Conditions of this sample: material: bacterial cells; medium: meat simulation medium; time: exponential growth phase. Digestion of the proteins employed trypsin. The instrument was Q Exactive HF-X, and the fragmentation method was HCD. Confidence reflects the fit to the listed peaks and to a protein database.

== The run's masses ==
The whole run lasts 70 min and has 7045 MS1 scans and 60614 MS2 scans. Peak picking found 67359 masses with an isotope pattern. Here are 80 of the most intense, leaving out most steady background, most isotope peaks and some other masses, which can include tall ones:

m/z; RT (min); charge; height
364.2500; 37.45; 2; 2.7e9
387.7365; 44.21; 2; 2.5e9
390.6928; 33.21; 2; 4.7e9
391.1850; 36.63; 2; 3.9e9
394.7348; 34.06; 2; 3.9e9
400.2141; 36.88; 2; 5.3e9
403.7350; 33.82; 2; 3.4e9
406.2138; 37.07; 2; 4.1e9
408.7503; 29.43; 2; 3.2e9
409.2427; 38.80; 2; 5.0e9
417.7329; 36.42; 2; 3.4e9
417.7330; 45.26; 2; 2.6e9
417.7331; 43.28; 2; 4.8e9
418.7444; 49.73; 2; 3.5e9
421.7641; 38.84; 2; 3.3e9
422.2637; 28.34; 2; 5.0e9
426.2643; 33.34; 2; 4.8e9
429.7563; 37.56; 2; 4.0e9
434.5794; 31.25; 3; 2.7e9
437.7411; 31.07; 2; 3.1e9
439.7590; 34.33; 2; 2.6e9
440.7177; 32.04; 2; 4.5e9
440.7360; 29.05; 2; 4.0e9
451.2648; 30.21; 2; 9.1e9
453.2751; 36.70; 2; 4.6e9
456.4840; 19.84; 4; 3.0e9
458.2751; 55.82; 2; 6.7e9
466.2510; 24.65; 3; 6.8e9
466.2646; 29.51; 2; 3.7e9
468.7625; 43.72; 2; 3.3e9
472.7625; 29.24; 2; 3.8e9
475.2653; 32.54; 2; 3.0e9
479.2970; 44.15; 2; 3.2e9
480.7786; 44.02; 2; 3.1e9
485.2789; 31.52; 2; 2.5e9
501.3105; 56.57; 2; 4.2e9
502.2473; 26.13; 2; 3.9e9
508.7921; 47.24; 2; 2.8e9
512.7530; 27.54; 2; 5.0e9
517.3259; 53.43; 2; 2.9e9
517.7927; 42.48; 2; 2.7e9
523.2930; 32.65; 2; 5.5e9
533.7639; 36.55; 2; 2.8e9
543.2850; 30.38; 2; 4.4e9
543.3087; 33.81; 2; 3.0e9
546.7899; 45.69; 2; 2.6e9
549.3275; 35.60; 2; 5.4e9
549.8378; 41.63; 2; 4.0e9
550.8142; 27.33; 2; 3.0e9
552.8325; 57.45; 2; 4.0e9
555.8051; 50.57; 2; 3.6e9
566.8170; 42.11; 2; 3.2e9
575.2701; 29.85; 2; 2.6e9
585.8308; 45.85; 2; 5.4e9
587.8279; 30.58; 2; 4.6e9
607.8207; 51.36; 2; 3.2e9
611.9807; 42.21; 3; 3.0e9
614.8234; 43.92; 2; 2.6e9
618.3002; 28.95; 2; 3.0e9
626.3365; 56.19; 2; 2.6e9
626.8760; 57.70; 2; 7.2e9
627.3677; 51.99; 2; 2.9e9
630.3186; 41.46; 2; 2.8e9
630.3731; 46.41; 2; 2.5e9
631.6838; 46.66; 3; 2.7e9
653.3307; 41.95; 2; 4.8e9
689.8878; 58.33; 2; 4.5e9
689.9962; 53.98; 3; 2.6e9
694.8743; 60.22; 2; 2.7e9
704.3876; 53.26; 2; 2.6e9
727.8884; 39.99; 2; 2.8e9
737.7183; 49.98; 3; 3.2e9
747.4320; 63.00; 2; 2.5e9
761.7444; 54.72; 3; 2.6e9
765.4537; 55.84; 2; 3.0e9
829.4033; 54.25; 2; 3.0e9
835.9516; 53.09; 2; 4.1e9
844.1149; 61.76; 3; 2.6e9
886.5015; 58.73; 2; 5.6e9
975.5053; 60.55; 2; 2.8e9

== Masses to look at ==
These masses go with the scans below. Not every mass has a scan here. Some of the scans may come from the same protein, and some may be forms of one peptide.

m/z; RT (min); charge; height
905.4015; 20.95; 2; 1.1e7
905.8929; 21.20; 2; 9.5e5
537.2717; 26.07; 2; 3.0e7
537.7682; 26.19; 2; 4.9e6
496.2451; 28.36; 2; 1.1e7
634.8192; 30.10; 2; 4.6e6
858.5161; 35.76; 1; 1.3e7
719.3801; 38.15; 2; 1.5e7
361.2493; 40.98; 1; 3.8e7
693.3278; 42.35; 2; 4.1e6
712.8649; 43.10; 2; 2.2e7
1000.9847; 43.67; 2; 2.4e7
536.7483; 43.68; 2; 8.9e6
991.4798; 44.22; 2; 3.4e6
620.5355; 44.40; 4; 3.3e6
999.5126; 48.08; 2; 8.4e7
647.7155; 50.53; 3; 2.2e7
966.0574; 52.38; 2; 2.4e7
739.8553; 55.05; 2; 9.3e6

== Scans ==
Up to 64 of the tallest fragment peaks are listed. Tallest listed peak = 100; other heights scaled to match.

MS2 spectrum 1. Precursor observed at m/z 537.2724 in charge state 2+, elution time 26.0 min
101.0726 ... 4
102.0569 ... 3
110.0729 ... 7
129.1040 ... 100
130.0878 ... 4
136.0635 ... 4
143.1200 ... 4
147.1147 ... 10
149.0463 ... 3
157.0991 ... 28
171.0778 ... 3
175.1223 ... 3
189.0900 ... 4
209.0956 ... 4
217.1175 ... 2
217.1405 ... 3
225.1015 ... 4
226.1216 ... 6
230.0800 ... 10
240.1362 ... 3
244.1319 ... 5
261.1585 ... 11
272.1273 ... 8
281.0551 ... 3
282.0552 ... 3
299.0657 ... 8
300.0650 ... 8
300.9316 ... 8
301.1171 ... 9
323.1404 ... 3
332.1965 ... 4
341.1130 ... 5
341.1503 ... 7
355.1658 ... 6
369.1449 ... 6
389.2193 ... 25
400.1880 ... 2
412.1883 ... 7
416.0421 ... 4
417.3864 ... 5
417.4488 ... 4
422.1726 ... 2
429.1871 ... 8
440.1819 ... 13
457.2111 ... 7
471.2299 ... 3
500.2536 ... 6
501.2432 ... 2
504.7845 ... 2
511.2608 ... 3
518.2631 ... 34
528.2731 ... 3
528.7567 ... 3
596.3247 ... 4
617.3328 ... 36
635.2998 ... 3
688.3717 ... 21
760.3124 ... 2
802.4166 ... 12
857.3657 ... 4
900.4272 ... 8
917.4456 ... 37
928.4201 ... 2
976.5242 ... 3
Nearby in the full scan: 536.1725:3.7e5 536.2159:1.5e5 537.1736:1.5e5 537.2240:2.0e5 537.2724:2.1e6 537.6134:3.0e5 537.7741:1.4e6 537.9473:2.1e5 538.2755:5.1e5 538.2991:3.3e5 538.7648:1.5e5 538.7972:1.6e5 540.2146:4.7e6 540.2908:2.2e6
Suggested sequence: GVDNAVEGANK (confidence 0.99)
Marked peaks: 102.06 -> imm(E); 129.10 -> a2; 130.09 -> y1-NH3; 147.11 -> y1; 157.10 -> b2; 230.08 -> int(DN); 244.13 -> a3; 261.16 -> y2; 272.13 -> b3; 301.12 -> int(DNA); 332.20 -> y3; 369.14 -> b4-NH3; 389.22 -> y4; 400.19 -> int(VDNA); 440.18 -> b5-NH3; 457.21 -> b5; 500.25 -> y5-H2O; 518.26 -> y5; 528.76 -> prec-NH3++; 617.33 -> y6; 688.37 -> y7; 802.42 -> y8; 917.45 -> y9

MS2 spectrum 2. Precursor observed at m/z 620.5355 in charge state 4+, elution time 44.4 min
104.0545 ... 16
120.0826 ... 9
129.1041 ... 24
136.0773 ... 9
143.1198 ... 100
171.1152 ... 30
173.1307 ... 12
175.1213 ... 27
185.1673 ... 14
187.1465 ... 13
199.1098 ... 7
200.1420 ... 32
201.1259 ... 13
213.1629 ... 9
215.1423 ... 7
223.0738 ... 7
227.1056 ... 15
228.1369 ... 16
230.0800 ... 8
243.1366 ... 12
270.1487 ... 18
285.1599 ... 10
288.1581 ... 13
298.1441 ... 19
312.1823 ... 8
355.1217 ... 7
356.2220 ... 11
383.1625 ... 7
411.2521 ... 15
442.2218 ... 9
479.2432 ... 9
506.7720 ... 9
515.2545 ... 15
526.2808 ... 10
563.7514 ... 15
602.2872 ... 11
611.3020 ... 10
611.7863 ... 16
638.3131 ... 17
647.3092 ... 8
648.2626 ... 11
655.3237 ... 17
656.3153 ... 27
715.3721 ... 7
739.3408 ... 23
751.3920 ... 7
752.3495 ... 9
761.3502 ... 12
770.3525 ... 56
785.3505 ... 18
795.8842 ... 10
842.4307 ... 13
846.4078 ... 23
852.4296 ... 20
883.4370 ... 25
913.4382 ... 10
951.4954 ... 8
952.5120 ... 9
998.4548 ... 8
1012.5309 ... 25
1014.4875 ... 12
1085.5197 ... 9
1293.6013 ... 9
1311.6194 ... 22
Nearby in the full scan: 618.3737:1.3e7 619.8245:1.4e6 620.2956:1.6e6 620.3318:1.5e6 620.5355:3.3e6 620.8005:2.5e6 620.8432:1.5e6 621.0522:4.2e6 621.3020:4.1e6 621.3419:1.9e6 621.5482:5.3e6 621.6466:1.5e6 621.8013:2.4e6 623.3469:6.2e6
Suggested sequence: no confident match

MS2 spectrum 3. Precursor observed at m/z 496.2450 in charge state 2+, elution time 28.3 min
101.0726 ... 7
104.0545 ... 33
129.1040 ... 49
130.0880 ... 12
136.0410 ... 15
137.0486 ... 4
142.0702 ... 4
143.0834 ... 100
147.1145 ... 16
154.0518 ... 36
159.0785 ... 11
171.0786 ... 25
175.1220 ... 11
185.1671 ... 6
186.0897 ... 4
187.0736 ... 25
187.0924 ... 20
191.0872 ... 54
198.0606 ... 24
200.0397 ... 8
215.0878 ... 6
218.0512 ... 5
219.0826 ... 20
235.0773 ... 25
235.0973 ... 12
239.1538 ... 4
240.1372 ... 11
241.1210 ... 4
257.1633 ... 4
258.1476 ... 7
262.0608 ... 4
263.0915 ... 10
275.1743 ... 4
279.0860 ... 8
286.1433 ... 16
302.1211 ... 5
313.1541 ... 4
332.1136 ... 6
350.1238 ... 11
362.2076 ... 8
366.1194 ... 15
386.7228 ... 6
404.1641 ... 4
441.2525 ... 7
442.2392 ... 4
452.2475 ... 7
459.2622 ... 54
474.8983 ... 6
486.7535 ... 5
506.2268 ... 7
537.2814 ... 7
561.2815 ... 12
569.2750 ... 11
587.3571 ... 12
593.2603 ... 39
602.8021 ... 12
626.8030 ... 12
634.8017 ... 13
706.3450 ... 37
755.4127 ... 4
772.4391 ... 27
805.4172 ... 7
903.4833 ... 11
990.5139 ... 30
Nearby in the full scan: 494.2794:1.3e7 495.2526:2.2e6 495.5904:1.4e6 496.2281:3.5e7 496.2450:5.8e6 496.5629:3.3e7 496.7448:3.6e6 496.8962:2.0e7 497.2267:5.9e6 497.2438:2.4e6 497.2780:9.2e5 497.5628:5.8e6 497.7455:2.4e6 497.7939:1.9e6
Suggested sequence: DAVISSEDR (confidence 0.99)
Marked peaks: 159.08 -> a2; 175.12 -> y1; 187.07 -> b2; 258.15 -> a3; 286.14 -> b3; 506.23 -> y4; 593.26 -> y5; 706.35 -> y6; 805.42 -> y7

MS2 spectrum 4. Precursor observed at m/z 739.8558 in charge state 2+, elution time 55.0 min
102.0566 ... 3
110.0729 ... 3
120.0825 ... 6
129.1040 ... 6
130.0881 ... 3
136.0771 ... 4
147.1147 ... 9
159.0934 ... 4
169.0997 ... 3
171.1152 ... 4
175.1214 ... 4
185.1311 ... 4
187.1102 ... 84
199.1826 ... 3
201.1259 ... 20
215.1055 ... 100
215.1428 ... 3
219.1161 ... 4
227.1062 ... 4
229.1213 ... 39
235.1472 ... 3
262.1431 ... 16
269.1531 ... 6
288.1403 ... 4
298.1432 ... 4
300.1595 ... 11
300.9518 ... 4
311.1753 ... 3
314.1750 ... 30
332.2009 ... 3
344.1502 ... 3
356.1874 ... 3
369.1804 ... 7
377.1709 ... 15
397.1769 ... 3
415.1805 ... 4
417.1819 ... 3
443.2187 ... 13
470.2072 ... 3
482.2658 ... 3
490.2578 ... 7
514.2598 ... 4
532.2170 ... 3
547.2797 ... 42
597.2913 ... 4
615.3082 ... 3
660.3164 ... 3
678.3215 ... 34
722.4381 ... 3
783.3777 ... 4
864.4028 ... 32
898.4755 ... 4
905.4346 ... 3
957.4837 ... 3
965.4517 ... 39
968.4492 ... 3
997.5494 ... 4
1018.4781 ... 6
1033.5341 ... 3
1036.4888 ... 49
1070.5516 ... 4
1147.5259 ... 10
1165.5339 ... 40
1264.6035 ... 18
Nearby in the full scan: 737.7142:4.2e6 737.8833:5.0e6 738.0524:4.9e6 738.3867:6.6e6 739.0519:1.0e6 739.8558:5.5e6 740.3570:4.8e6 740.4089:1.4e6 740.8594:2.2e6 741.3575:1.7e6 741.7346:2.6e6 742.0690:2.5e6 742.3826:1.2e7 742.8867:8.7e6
Suggested sequence: DVVEATWMGLDDK (confidence 0.99)
Marked peaks: 102.06 -> imm(E); 129.10 -> y1-H2O; 130.09 -> y1-NH3; 147.11 -> y1; 159.09 -> imm(W); 171.12 -> int(GL); 187.11 -> a2; 201.13 -> int(VE-CO); 215.11 -> b2; 229.12 -> int(VE); 262.14 -> y2; 288.14 -> int(TW); 300.16 -> int(VEA); 314.18 -> b3; 344.15 -> int(LDD); 377.17 -> y3; 443.22 -> b4; 490.26 -> y4; 514.26 -> b5; 547.28 -> y5; 597.29 -> b6-H2O; 615.31 -> b6; 660.32 -> y6-H2O; 678.32 -> y6; 783.38 -> b7-H2O; 864.40 -> y7; 965.45 -> y8; 1018.48 -> y9-H2O; 1036.49 -> y9; 1147.53 -> y10-H2O; 1165.53 -> y10; 1264.60 -> y11

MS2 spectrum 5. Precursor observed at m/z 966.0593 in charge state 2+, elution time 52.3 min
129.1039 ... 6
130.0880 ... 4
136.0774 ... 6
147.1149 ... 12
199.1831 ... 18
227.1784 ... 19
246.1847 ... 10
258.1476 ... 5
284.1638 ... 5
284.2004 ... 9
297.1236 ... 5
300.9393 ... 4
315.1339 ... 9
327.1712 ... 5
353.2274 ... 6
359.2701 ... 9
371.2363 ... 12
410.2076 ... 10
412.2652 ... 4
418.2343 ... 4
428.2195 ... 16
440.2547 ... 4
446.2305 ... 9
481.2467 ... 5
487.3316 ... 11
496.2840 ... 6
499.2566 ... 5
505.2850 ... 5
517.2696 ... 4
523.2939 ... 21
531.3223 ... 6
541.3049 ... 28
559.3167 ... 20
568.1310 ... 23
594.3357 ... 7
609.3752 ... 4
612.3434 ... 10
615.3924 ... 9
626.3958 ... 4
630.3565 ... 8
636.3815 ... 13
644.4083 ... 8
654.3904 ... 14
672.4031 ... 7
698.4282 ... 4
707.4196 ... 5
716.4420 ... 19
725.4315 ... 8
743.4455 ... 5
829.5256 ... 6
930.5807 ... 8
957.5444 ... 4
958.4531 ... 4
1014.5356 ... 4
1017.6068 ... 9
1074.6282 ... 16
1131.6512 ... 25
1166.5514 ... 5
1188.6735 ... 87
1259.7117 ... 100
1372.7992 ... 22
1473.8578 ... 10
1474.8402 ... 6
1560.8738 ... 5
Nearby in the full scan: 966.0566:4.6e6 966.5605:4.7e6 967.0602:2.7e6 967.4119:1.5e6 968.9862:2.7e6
Suggested sequence: LLGSSTIAGGGSTLTQQLVK (confidence 0.99)
Marked peaks: 129.10 -> y1-H2O; 130.09 -> y1-NH3; 147.11 -> y1; 199.18 -> a2; 227.18 -> b2; 246.18 -> y2; 258.15 -> int(LGS); 284.20 -> b3; 353.23 -> b4-H2O; 359.27 -> y3; 371.24 -> b4; 440.25 -> b5-H2O; 487.33 -> y4; 531.32 -> a6; 541.30 -> b6-H2O; 559.32 -> b6; 615.39 -> y5; 630.36 -> y13++; 644.41 -> a7; 654.39 -> b7-H2O; 672.40 -> b7; 698.43 -> y6-H2O; 716.44 -> y6; 725.43 -> b8-H2O; 743.45 -> b8; 829.53 -> y7; 930.58 -> y8; 957.54 -> prec-NH3++; 1017.61 -> y9; 1074.63 -> y10; 1131.65 -> y11; 1188.67 -> y12; 1259.71 -> y13; 1372.80 -> y14; 1473.86 -> y15; 1560.87 -> y16

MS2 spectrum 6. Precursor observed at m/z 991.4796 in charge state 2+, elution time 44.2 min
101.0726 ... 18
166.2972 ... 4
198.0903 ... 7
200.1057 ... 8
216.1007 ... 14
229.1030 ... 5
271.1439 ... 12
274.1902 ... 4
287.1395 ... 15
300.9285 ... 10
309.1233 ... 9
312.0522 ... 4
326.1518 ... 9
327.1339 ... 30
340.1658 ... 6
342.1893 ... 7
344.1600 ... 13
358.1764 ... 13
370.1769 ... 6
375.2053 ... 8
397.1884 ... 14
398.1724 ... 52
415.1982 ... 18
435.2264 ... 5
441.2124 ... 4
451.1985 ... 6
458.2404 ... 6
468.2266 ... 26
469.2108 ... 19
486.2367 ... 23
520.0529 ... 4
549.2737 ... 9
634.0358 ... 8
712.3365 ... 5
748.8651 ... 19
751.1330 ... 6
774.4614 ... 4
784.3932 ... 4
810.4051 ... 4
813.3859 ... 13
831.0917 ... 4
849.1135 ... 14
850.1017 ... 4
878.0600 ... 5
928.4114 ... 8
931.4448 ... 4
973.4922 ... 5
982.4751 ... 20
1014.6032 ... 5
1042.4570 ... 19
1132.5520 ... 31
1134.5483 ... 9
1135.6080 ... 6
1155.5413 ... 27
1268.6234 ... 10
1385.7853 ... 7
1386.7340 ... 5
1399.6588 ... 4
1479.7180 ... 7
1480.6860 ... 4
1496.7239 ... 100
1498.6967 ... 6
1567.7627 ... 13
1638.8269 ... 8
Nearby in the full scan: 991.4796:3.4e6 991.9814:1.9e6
Suggested sequence: QSQAAPMILNDTYNSSNK (confidence 0.99)
Marked peaks: 101.07 -> a1; 198.09 -> b2-H2O; 200.11 -> int(QA); 216.10 -> b2; 229.10 -> int(PM); 271.14 -> int(QAA); 287.14 -> int(SQA); 326.15 -> b3-H2O; 327.13 -> b3-NH3; 342.19 -> int(PMI); 344.16 -> b3; 358.18 -> int(SQAA); 397.19 -> b4-H2O; 398.17 -> b4-NH3; 415.20 -> b4; 435.23 -> y4; 458.24 -> a5; 468.23 -> b5-H2O; 469.21 -> b5-NH3; 486.24 -> b5; 549.27 -> y5; 712.34 -> y6; 748.87 -> y13++; 813.39 -> y7; 928.41 -> y8; 982.48 -> prec-H2O++; 1042.46 -> y9; 1155.54 -> y10; 1268.62 -> y11; 1399.66 -> y12; 1496.72 -> y13; 1567.76 -> y14

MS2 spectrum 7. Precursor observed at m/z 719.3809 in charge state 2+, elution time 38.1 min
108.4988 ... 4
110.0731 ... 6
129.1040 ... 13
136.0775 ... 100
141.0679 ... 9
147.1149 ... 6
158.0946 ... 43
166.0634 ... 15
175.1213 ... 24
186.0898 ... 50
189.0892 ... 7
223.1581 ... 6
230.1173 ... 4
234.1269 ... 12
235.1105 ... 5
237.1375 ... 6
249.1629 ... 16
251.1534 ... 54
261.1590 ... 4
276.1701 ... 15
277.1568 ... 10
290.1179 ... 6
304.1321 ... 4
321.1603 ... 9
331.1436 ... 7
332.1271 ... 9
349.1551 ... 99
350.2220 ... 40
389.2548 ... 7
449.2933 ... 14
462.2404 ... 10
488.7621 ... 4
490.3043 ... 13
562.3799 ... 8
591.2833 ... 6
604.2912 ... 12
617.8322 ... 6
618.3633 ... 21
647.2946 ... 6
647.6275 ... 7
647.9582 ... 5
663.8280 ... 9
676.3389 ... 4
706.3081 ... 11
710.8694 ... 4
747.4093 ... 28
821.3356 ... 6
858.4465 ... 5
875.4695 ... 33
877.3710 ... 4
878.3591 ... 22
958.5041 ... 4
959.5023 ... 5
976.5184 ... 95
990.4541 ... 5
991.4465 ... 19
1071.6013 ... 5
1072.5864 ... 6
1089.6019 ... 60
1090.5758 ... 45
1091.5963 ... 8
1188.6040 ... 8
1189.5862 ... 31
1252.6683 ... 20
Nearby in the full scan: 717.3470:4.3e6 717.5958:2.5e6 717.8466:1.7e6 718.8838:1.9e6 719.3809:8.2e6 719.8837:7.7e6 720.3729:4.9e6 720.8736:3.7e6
Suggested sequence: NAYLTQEQTITR (confidence 0.99)
Marked peaks: 136.08 -> imm(Y); 158.09 -> a2; 175.12 -> y1; 186.09 -> b2; 230.12 -> int(TQ); 235.11 -> int(AY); 249.16 -> int(YL-CO); 276.17 -> y2; 277.16 -> int(YL); 321.16 -> a3; 331.14 -> b3-H2O; 332.13 -> b3-NH3; 349.16 -> b3; 389.25 -> y3; 462.24 -> b4; 488.76 -> y8++; 490.30 -> y4; 617.83 -> y10-H2O++; 618.36 -> y5; 710.87 -> prec-NH3++; 747.41 -> y6; 858.45 -> y7-NH3; 875.47 -> y7; 958.50 -> y8-H2O; 959.50 -> y8-H2O 13C; 976.52 -> y8; 1071.60 -> y9-H2O; 1072.59 -> y9-NH3; 1089.60 -> y9; 1252.67 -> y10

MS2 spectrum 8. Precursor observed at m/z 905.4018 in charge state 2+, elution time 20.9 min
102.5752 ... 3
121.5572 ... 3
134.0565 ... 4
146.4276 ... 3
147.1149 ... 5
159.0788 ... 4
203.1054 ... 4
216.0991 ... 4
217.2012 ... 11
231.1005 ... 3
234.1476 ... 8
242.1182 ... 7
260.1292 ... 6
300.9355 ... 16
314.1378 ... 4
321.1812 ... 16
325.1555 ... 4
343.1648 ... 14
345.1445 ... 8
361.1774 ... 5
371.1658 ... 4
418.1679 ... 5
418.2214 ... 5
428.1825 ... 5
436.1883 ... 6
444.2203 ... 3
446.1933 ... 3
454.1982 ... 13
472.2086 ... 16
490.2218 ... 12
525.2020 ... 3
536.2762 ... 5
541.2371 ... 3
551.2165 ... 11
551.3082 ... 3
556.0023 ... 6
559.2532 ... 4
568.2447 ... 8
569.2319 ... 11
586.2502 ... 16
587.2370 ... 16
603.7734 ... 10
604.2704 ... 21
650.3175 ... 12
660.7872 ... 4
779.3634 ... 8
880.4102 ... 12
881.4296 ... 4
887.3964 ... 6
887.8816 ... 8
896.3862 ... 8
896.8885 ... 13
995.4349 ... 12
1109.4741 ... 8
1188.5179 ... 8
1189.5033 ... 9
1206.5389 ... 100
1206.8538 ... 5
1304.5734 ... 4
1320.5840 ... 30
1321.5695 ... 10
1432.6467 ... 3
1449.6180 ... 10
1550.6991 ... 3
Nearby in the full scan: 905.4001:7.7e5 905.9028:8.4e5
Suggested sequence: TGTTENPNDTENSQSSK (confidence 0.99)
Marked peaks: 147.11 -> y1; 159.08 -> b2; 203.11 -> int(TT); 216.10 -> int(SQ); 231.10 -> int(TE); 234.15 -> y2; 242.12 -> b3-H2O; 260.13 -> b3; 321.18 -> y3; 343.16 -> b4-H2O; 345.14 -> int(TEN); 361.18 -> b4; 428.18 -> int(PNDT); 446.19 -> int(TTEN); 472.21 -> b5-H2O; 490.22 -> b5; 536.28 -> y5; 586.25 -> b6-H2O; 587.24 -> b6-NH3; 603.77 -> y11++; 604.27 -> b6; 650.32 -> y6; 660.79 -> y12++; 779.36 -> y7; 880.41 -> y8; 896.39 -> prec-H2O++; 896.89 -> prec-NH3++; 995.43 -> y9; 1109.47 -> y10; 1188.52 -> y11-H2O; 1189.50 -> y11-NH3; 1206.54 -> y11; 1320.58 -> y12; 1449.62 -> y13

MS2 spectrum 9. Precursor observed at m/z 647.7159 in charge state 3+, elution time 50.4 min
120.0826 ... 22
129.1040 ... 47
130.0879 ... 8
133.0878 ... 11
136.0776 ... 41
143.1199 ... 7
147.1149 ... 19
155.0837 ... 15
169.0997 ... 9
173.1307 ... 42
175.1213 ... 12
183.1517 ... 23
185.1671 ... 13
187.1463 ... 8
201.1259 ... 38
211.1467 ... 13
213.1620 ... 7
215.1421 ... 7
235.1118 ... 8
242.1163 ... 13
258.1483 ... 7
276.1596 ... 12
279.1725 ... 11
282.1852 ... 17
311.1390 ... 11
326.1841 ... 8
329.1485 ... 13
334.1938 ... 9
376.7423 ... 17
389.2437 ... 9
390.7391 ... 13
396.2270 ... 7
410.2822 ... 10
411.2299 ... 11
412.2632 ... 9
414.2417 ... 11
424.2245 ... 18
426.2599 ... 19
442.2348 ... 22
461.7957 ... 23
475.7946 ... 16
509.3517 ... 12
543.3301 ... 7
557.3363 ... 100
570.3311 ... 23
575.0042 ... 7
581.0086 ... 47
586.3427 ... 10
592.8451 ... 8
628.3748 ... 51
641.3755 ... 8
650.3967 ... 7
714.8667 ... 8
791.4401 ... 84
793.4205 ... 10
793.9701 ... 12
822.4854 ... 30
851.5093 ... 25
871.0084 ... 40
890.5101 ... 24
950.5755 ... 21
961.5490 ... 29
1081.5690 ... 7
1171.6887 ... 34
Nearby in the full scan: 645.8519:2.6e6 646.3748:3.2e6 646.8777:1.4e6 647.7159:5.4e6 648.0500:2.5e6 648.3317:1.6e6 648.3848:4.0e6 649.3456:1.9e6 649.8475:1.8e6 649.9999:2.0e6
Suggested sequence: LSPGSSIKPIAVYAPALEK (confidence 0.99)
Marked peaks: 129.10 -> y1-H2O; 130.09 -> y1-NH3; 136.08 -> imm(Y); 147.11 -> y1; 155.08 -> int(PG); 169.10 -> int(AP); 173.13 -> a2; 183.15 -> int(PI-CO); 201.13 -> b2; 211.15 -> int(PI); 235.11 -> int(YA); 242.12 -> int(SPG); 258.15 -> y2-H2O; 276.16 -> y2; 279.17 -> y5++; 282.19 -> int(PIA); 329.15 -> int(SPGS); 389.24 -> y3; 396.23 -> y7++; 410.28 -> int(KPIA); 411.23 -> int(PALE); 414.24 -> a5; 424.22 -> b5-H2O; 442.23 -> b5; 557.34 -> y5; 570.33 -> int(PGSSIK); 581.01 -> y17+++; 586.34 -> y11++; 628.37 -> y6; 650.40 -> y12++; 791.44 -> y7; 793.97 -> y15++; 822.49 -> y16++; 871.01 -> y17++; 890.51 -> y8; 961.55 -> y9; 1171.69 -> y11

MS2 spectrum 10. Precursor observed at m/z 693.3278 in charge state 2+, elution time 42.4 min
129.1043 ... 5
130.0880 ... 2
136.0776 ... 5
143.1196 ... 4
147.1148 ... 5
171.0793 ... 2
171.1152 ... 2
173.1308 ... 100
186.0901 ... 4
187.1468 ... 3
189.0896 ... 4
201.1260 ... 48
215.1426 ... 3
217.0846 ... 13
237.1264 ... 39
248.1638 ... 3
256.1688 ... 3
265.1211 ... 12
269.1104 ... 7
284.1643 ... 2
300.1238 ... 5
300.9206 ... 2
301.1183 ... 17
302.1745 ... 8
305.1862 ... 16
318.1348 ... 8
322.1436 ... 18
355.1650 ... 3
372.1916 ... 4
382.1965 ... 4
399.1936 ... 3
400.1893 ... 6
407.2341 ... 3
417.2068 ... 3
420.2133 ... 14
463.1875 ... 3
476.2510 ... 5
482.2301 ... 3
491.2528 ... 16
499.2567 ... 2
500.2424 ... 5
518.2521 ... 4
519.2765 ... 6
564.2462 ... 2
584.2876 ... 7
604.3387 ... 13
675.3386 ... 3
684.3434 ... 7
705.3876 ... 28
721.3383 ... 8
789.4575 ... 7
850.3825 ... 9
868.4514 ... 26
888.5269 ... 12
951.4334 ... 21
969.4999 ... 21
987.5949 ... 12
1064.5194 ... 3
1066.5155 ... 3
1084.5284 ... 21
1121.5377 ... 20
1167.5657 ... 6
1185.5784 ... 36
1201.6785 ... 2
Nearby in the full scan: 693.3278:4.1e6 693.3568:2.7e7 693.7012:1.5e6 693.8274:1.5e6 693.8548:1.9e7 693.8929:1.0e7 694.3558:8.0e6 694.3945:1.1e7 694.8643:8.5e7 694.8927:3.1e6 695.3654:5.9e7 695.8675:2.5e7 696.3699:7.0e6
Suggested sequence: TYGLTESDVMNR (confidence 0.90)
Marked peaks: 136.08 -> imm(Y); 237.13 -> a2; 265.12 -> b2; 300.12 -> int(TES-H2O); 318.13 -> int(TES); 322.14 -> b3; 519.28 -> y4; 721.34 -> y6; 850.38 -> y7; 951.43 -> y8; 1064.52 -> y9; 1121.54 -> y10

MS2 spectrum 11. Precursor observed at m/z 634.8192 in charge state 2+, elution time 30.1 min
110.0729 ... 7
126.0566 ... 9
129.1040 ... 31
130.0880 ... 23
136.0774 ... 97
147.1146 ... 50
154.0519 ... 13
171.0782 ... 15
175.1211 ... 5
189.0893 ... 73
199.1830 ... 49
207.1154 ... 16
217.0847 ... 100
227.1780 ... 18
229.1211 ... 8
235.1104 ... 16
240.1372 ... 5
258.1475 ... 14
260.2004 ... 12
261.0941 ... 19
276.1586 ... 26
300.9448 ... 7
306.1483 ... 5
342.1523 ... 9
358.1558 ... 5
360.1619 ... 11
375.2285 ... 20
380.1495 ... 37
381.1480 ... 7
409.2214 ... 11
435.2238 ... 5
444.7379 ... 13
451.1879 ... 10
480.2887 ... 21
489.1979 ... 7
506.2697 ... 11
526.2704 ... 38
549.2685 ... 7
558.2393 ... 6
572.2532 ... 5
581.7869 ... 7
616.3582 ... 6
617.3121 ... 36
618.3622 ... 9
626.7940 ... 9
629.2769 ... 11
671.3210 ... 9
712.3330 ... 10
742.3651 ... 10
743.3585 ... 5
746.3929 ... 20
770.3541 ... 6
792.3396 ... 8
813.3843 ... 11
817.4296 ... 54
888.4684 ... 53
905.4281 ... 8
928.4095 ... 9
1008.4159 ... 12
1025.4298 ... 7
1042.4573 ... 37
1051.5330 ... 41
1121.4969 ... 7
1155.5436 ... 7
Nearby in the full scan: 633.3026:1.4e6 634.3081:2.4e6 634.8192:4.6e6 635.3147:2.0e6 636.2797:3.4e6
Against scan 6, this peptide measures about 713.32 Da lighter. Shared peaks include scan 6's y4, y5, y6, y7, y8, y9 and y10.
Suggested sequence: ILNDTYNSSNK (confidence 0.99)
Marked peaks: 129.10 -> y1-H2O; 130.09 -> y1-NH3; 136.08 -> imm(Y); 147.11 -> y1; 199.18 -> a2; 227.18 -> b2; 380.15 -> int(DTY); 435.22 -> y4; 549.27 -> y5; 712.33 -> y6; 813.38 -> y7; 928.41 -> y8; 1025.43 -> y9-NH3; 1042.46 -> y9; 1155.54 -> y10

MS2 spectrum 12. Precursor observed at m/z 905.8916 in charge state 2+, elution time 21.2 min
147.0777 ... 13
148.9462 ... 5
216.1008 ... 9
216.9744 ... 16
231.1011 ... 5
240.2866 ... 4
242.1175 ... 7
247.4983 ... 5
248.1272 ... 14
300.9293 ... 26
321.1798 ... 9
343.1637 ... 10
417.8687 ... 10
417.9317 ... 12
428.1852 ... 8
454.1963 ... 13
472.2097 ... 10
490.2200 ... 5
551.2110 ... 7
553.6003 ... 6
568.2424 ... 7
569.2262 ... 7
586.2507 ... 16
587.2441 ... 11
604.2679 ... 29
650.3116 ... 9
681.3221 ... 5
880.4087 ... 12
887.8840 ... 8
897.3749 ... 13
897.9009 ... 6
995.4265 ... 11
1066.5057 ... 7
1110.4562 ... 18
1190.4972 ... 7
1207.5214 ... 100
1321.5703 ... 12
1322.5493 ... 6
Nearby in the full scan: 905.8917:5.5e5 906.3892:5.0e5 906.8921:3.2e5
Against scan 8, this peptide measures about 0.98 Da heavier. Recurring here: scan 8's b5, b6, y3, y6, y8 and y9. Moved by the same mass: scan 8's y10 to 1110.46, y11 to 1207.52, y12 to 1321.57.
Suggested sequence: TGTTENPN[+0.9840]DTENSQSSK (confidence 0.85) or none of these (confidence 0.15)
Marked peaks: 216.10 -> int(SQ); 231.10 -> int(TE); 242.12 -> b3-H2O; 321.18 -> y3; 343.16 -> b4-H2O; 472.21 -> b5-H2O; 490.22 -> b5; 586.25 -> b6-H2O; 587.24 -> b6-NH3; 604.27 -> b6; 650.31 -> y6; 880.41 -> y8; 897.37 -> prec-NH3++; 995.43 -> y9; 1110.46 -> y10; 1190.50 -> y11-NH3; 1207.52 -> y11; 1321.57 -> y12

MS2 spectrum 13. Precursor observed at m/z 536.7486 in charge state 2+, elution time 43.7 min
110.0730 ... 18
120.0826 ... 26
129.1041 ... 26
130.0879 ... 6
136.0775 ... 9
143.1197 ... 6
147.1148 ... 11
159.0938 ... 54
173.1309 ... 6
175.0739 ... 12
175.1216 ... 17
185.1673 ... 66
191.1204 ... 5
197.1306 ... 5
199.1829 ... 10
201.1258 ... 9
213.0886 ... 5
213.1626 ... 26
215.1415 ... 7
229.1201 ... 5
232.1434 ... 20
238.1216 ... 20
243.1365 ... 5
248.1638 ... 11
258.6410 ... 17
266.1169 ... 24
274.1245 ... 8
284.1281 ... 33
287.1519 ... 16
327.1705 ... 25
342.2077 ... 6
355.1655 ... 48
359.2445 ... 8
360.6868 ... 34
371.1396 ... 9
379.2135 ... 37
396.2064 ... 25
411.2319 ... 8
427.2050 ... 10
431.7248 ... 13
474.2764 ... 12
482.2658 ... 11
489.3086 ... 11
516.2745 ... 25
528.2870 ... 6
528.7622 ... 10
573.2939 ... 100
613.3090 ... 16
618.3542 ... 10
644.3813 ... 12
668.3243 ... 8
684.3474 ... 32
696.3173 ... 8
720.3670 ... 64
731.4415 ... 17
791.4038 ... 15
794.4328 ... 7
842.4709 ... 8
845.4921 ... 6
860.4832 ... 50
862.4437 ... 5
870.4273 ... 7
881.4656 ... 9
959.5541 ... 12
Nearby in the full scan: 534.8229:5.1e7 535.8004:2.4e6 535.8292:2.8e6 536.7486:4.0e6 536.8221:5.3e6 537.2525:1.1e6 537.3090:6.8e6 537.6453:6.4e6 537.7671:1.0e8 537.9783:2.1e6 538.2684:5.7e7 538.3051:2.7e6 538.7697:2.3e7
Suggested sequence: DSWAMAYTK (confidence 0.99)
Marked peaks: 129.10 -> y1-H2O; 130.09 -> y1-NH3; 136.08 -> imm(Y); 147.11 -> y1; 159.09 -> imm(W); 175.07 -> a2; 248.16 -> y2; 371.14 -> b3-H2O; 411.23 -> y3; 427.21 -> y7-NH3++; 482.27 -> y4; 613.31 -> y5; 684.35 -> y6; 870.43 -> y7
Probably mixed in: IVELETQLK, charge 2, m/z 536.82; its peaks: 213.16 -> b2; 342.21 -> b3; 489.31 -> y4; 618.35 -> y5; 731.44 -> y6; 860.48 -> y7; 959.55 -> y8

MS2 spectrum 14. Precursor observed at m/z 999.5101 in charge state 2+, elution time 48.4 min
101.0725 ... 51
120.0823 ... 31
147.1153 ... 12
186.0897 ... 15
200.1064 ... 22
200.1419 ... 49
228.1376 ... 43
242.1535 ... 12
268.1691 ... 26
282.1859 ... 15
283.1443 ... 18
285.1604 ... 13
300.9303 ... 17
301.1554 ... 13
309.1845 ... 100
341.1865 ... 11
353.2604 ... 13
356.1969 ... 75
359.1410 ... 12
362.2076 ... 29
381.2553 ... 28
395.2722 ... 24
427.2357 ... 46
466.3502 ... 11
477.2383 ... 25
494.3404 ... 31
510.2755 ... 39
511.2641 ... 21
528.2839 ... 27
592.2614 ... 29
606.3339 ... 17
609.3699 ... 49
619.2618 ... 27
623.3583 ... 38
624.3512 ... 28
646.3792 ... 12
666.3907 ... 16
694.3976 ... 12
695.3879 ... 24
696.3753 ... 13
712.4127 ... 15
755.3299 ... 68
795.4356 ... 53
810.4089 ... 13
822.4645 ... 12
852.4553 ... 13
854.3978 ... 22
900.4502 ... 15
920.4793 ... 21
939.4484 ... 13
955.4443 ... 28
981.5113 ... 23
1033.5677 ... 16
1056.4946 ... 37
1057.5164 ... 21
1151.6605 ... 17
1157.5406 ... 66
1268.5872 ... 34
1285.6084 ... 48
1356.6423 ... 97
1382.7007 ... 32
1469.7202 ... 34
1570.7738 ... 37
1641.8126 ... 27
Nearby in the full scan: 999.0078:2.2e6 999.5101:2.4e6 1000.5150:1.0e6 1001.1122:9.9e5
Suggested sequence: NLQATLAQTTTVYDDSGAK at M+1 (confidence 0.99)
Marked peaks: 101.07 -> imm(Q); 147.12 -> y1; 200.11 -> int(QA); 200.14 -> a2; 228.14 -> b2; 242.15 -> int(LQ); 283.14 -> int(QAT-H2O); 301.16 -> int(QAT); 356.20 -> b3; 362.21 -> y4; 427.24 -> b4; 477.24 -> y5; 510.28 -> b5-H2O; 511.26 -> b5-NH3; 528.28 -> b5; 592.26 -> y6; 623.36 -> b6-H2O; 624.35 -> b6-NH3; 694.40 -> b7-H2O; 695.39 -> b7-NH3; 712.41 -> b7; 755.33 -> y7; 822.46 -> b8-H2O; 854.40 -> y8; 955.44 -> y9; 1056.49 -> y10; 1157.54 -> y11; 1268.59 -> y12-NH3; 1285.61 -> y12; 1356.64 -> y13; 1469.72 -> y14; 1570.77 -> y15; 1641.81 -> y16

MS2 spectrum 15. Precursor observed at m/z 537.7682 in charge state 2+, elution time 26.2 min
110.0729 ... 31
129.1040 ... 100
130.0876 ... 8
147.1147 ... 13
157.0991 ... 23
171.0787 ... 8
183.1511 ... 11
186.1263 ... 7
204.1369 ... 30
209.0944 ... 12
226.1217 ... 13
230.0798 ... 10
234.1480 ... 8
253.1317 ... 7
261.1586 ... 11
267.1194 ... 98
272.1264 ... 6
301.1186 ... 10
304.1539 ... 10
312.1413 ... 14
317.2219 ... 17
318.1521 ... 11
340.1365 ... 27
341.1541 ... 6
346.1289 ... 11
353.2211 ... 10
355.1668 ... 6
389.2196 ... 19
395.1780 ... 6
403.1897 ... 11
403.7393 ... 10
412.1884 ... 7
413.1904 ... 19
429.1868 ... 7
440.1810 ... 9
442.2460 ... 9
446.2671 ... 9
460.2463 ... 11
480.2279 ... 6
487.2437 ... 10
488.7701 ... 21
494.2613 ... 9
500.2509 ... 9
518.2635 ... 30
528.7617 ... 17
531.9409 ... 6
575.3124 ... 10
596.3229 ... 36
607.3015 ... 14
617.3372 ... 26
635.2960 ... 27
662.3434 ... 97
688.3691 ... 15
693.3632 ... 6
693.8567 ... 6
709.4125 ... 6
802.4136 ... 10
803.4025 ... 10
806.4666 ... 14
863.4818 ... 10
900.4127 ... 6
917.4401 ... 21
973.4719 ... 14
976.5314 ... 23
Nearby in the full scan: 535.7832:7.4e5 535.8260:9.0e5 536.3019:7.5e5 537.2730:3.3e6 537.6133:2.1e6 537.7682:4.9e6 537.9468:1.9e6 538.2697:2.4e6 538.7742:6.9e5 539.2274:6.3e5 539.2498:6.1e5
Suggested sequence: GVDNAVEGANK at M+1 (confidence 0.90)
Marked peaks: 129.10 -> a2; 130.09 -> y1-NH3; 147.11 -> y1; 157.10 -> b2; 261.16 -> y2; 272.13 -> b3; 301.12 -> int(DNA); 389.22 -> y4; 440.18 -> b5-NH3; 500.25 -> y5-H2O; 518.26 -> y5; 528.76 -> prec-NH3++; 617.34 -> y6; 688.37 -> y7; 802.41 -> y8; 900.41 -> y9-NH3; 917.44 -> y9

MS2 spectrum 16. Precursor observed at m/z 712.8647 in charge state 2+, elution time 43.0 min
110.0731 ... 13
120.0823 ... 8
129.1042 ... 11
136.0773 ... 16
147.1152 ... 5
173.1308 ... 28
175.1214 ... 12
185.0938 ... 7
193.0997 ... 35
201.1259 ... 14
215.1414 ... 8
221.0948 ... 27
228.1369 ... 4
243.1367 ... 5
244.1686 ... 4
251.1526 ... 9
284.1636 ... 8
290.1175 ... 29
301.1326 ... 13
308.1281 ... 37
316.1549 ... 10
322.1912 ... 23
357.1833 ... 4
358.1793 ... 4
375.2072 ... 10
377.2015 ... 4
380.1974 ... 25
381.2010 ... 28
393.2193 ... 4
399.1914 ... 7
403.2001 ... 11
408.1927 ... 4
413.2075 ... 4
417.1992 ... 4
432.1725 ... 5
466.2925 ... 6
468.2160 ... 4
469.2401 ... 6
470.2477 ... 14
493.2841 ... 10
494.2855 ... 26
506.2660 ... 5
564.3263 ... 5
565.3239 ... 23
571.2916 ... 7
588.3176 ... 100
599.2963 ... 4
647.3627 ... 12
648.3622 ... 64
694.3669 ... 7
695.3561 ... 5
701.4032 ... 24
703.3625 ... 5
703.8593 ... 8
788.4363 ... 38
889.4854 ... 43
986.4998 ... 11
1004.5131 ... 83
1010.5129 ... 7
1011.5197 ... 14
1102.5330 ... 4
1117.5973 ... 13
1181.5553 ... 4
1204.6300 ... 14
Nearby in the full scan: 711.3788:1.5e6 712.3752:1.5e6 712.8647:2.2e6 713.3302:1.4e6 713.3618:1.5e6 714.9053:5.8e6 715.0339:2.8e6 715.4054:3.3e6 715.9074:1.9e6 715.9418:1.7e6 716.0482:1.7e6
Suggested sequence: GYSIDTSLPNTTR (confidence 0.99)
Marked peaks: 136.08 -> imm(Y); 173.13 -> int(SI-CO); 175.12 -> y1; 193.10 -> a2; 201.13 -> int(SI); 221.09 -> b2; 290.12 -> b3-H2O; 308.13 -> b3; 316.15 -> int(SID); 403.20 -> b4-H2O; 571.29 -> y5-NH3; 588.32 -> y5; 701.40 -> y6; 703.86 -> prec-H2O++; 788.44 -> y7; 889.49 -> y8; 986.50 -> y9-H2O; 1004.51 -> y9; 1117.60 -> y10; 1204.63 -> y11

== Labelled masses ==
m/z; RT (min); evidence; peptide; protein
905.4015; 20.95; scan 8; TGTTENPNDTENSQSSK; Multimodular transpeptidase-transglycosylase (A0ABP2B3S5)
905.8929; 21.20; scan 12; TGTTENPN[+0.9840]DTENSQSSK; Multimodular transpeptidase-transglycosylase (A0ABP2B3S5)
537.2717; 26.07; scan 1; GVDNAVEGANK; Multimodular transpeptidase-transglycosylase (A0ABP2B3S5)
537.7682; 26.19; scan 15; GVDNAVEGANK at M+1; Multimodular transpeptidase-transglycosylase (A0ABP2B3S5)
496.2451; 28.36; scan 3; DAVISSEDR; Multimodular transpeptidase-transglycosylase (A0ABP2B3S5)
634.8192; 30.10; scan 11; ILNDTYNSSNK; Multimodular transpeptidase-transglycosylase (A0ABP2B3S5)
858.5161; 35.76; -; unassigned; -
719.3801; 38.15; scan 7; NAYLTQEQTITR; Multimodular transpeptidase-transglycosylase (A0ABP2B3S5)
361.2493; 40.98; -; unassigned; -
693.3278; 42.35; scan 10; TYGLTESDVMNR; Multimodular transpeptidase-transglycosylase (A0ABP2B3S5)
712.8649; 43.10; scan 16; GYSIDTSLPNTTR; Multimodular transpeptidase-transglycosylase (A0ABP2B3S5)
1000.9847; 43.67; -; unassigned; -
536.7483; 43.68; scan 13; DSWAMAYTK; Multimodular transpeptidase-transglycosylase (A0ABP2B3S5)
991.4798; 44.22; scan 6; QSQAAPMILNDTYNSSNK; Multimodular transpeptidase-transglycosylase (A0ABP2B3S5)
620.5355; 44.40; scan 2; unassigned; -
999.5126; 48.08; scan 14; NLQATLAQTTTVYDDSGAK at M+1; Multimodular transpeptidase-transglycosylase (A0ABP2B3S5)
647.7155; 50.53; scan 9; LSPGSSIKPIAVYAPALEK; Multimodular transpeptidase-transglycosylase (A0ABP2B3S5)
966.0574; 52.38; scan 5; LLGSSTIAGGGSTLTQQLVK; Multimodular transpeptidase-transglycosylase (A0ABP2B3S5)
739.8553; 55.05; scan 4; DVVEATWMGLDDK; Multimodular transpeptidase-transglycosylase (A0ABP2B3S5)

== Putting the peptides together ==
- Scans 1, 3, 4, 5, 6, 7, 8, 9, 10, 11, 12, 13, 14, 15 and 16: 13 peptides of Multimodular transpeptidase-transglycosylase (C122C_1250, A0ABP2B3S5). These scans cover residues 54-72, 95-103, 128-159, 262-279, 296-307, 377-408, 565-603 and 665-675 of its 686 residues.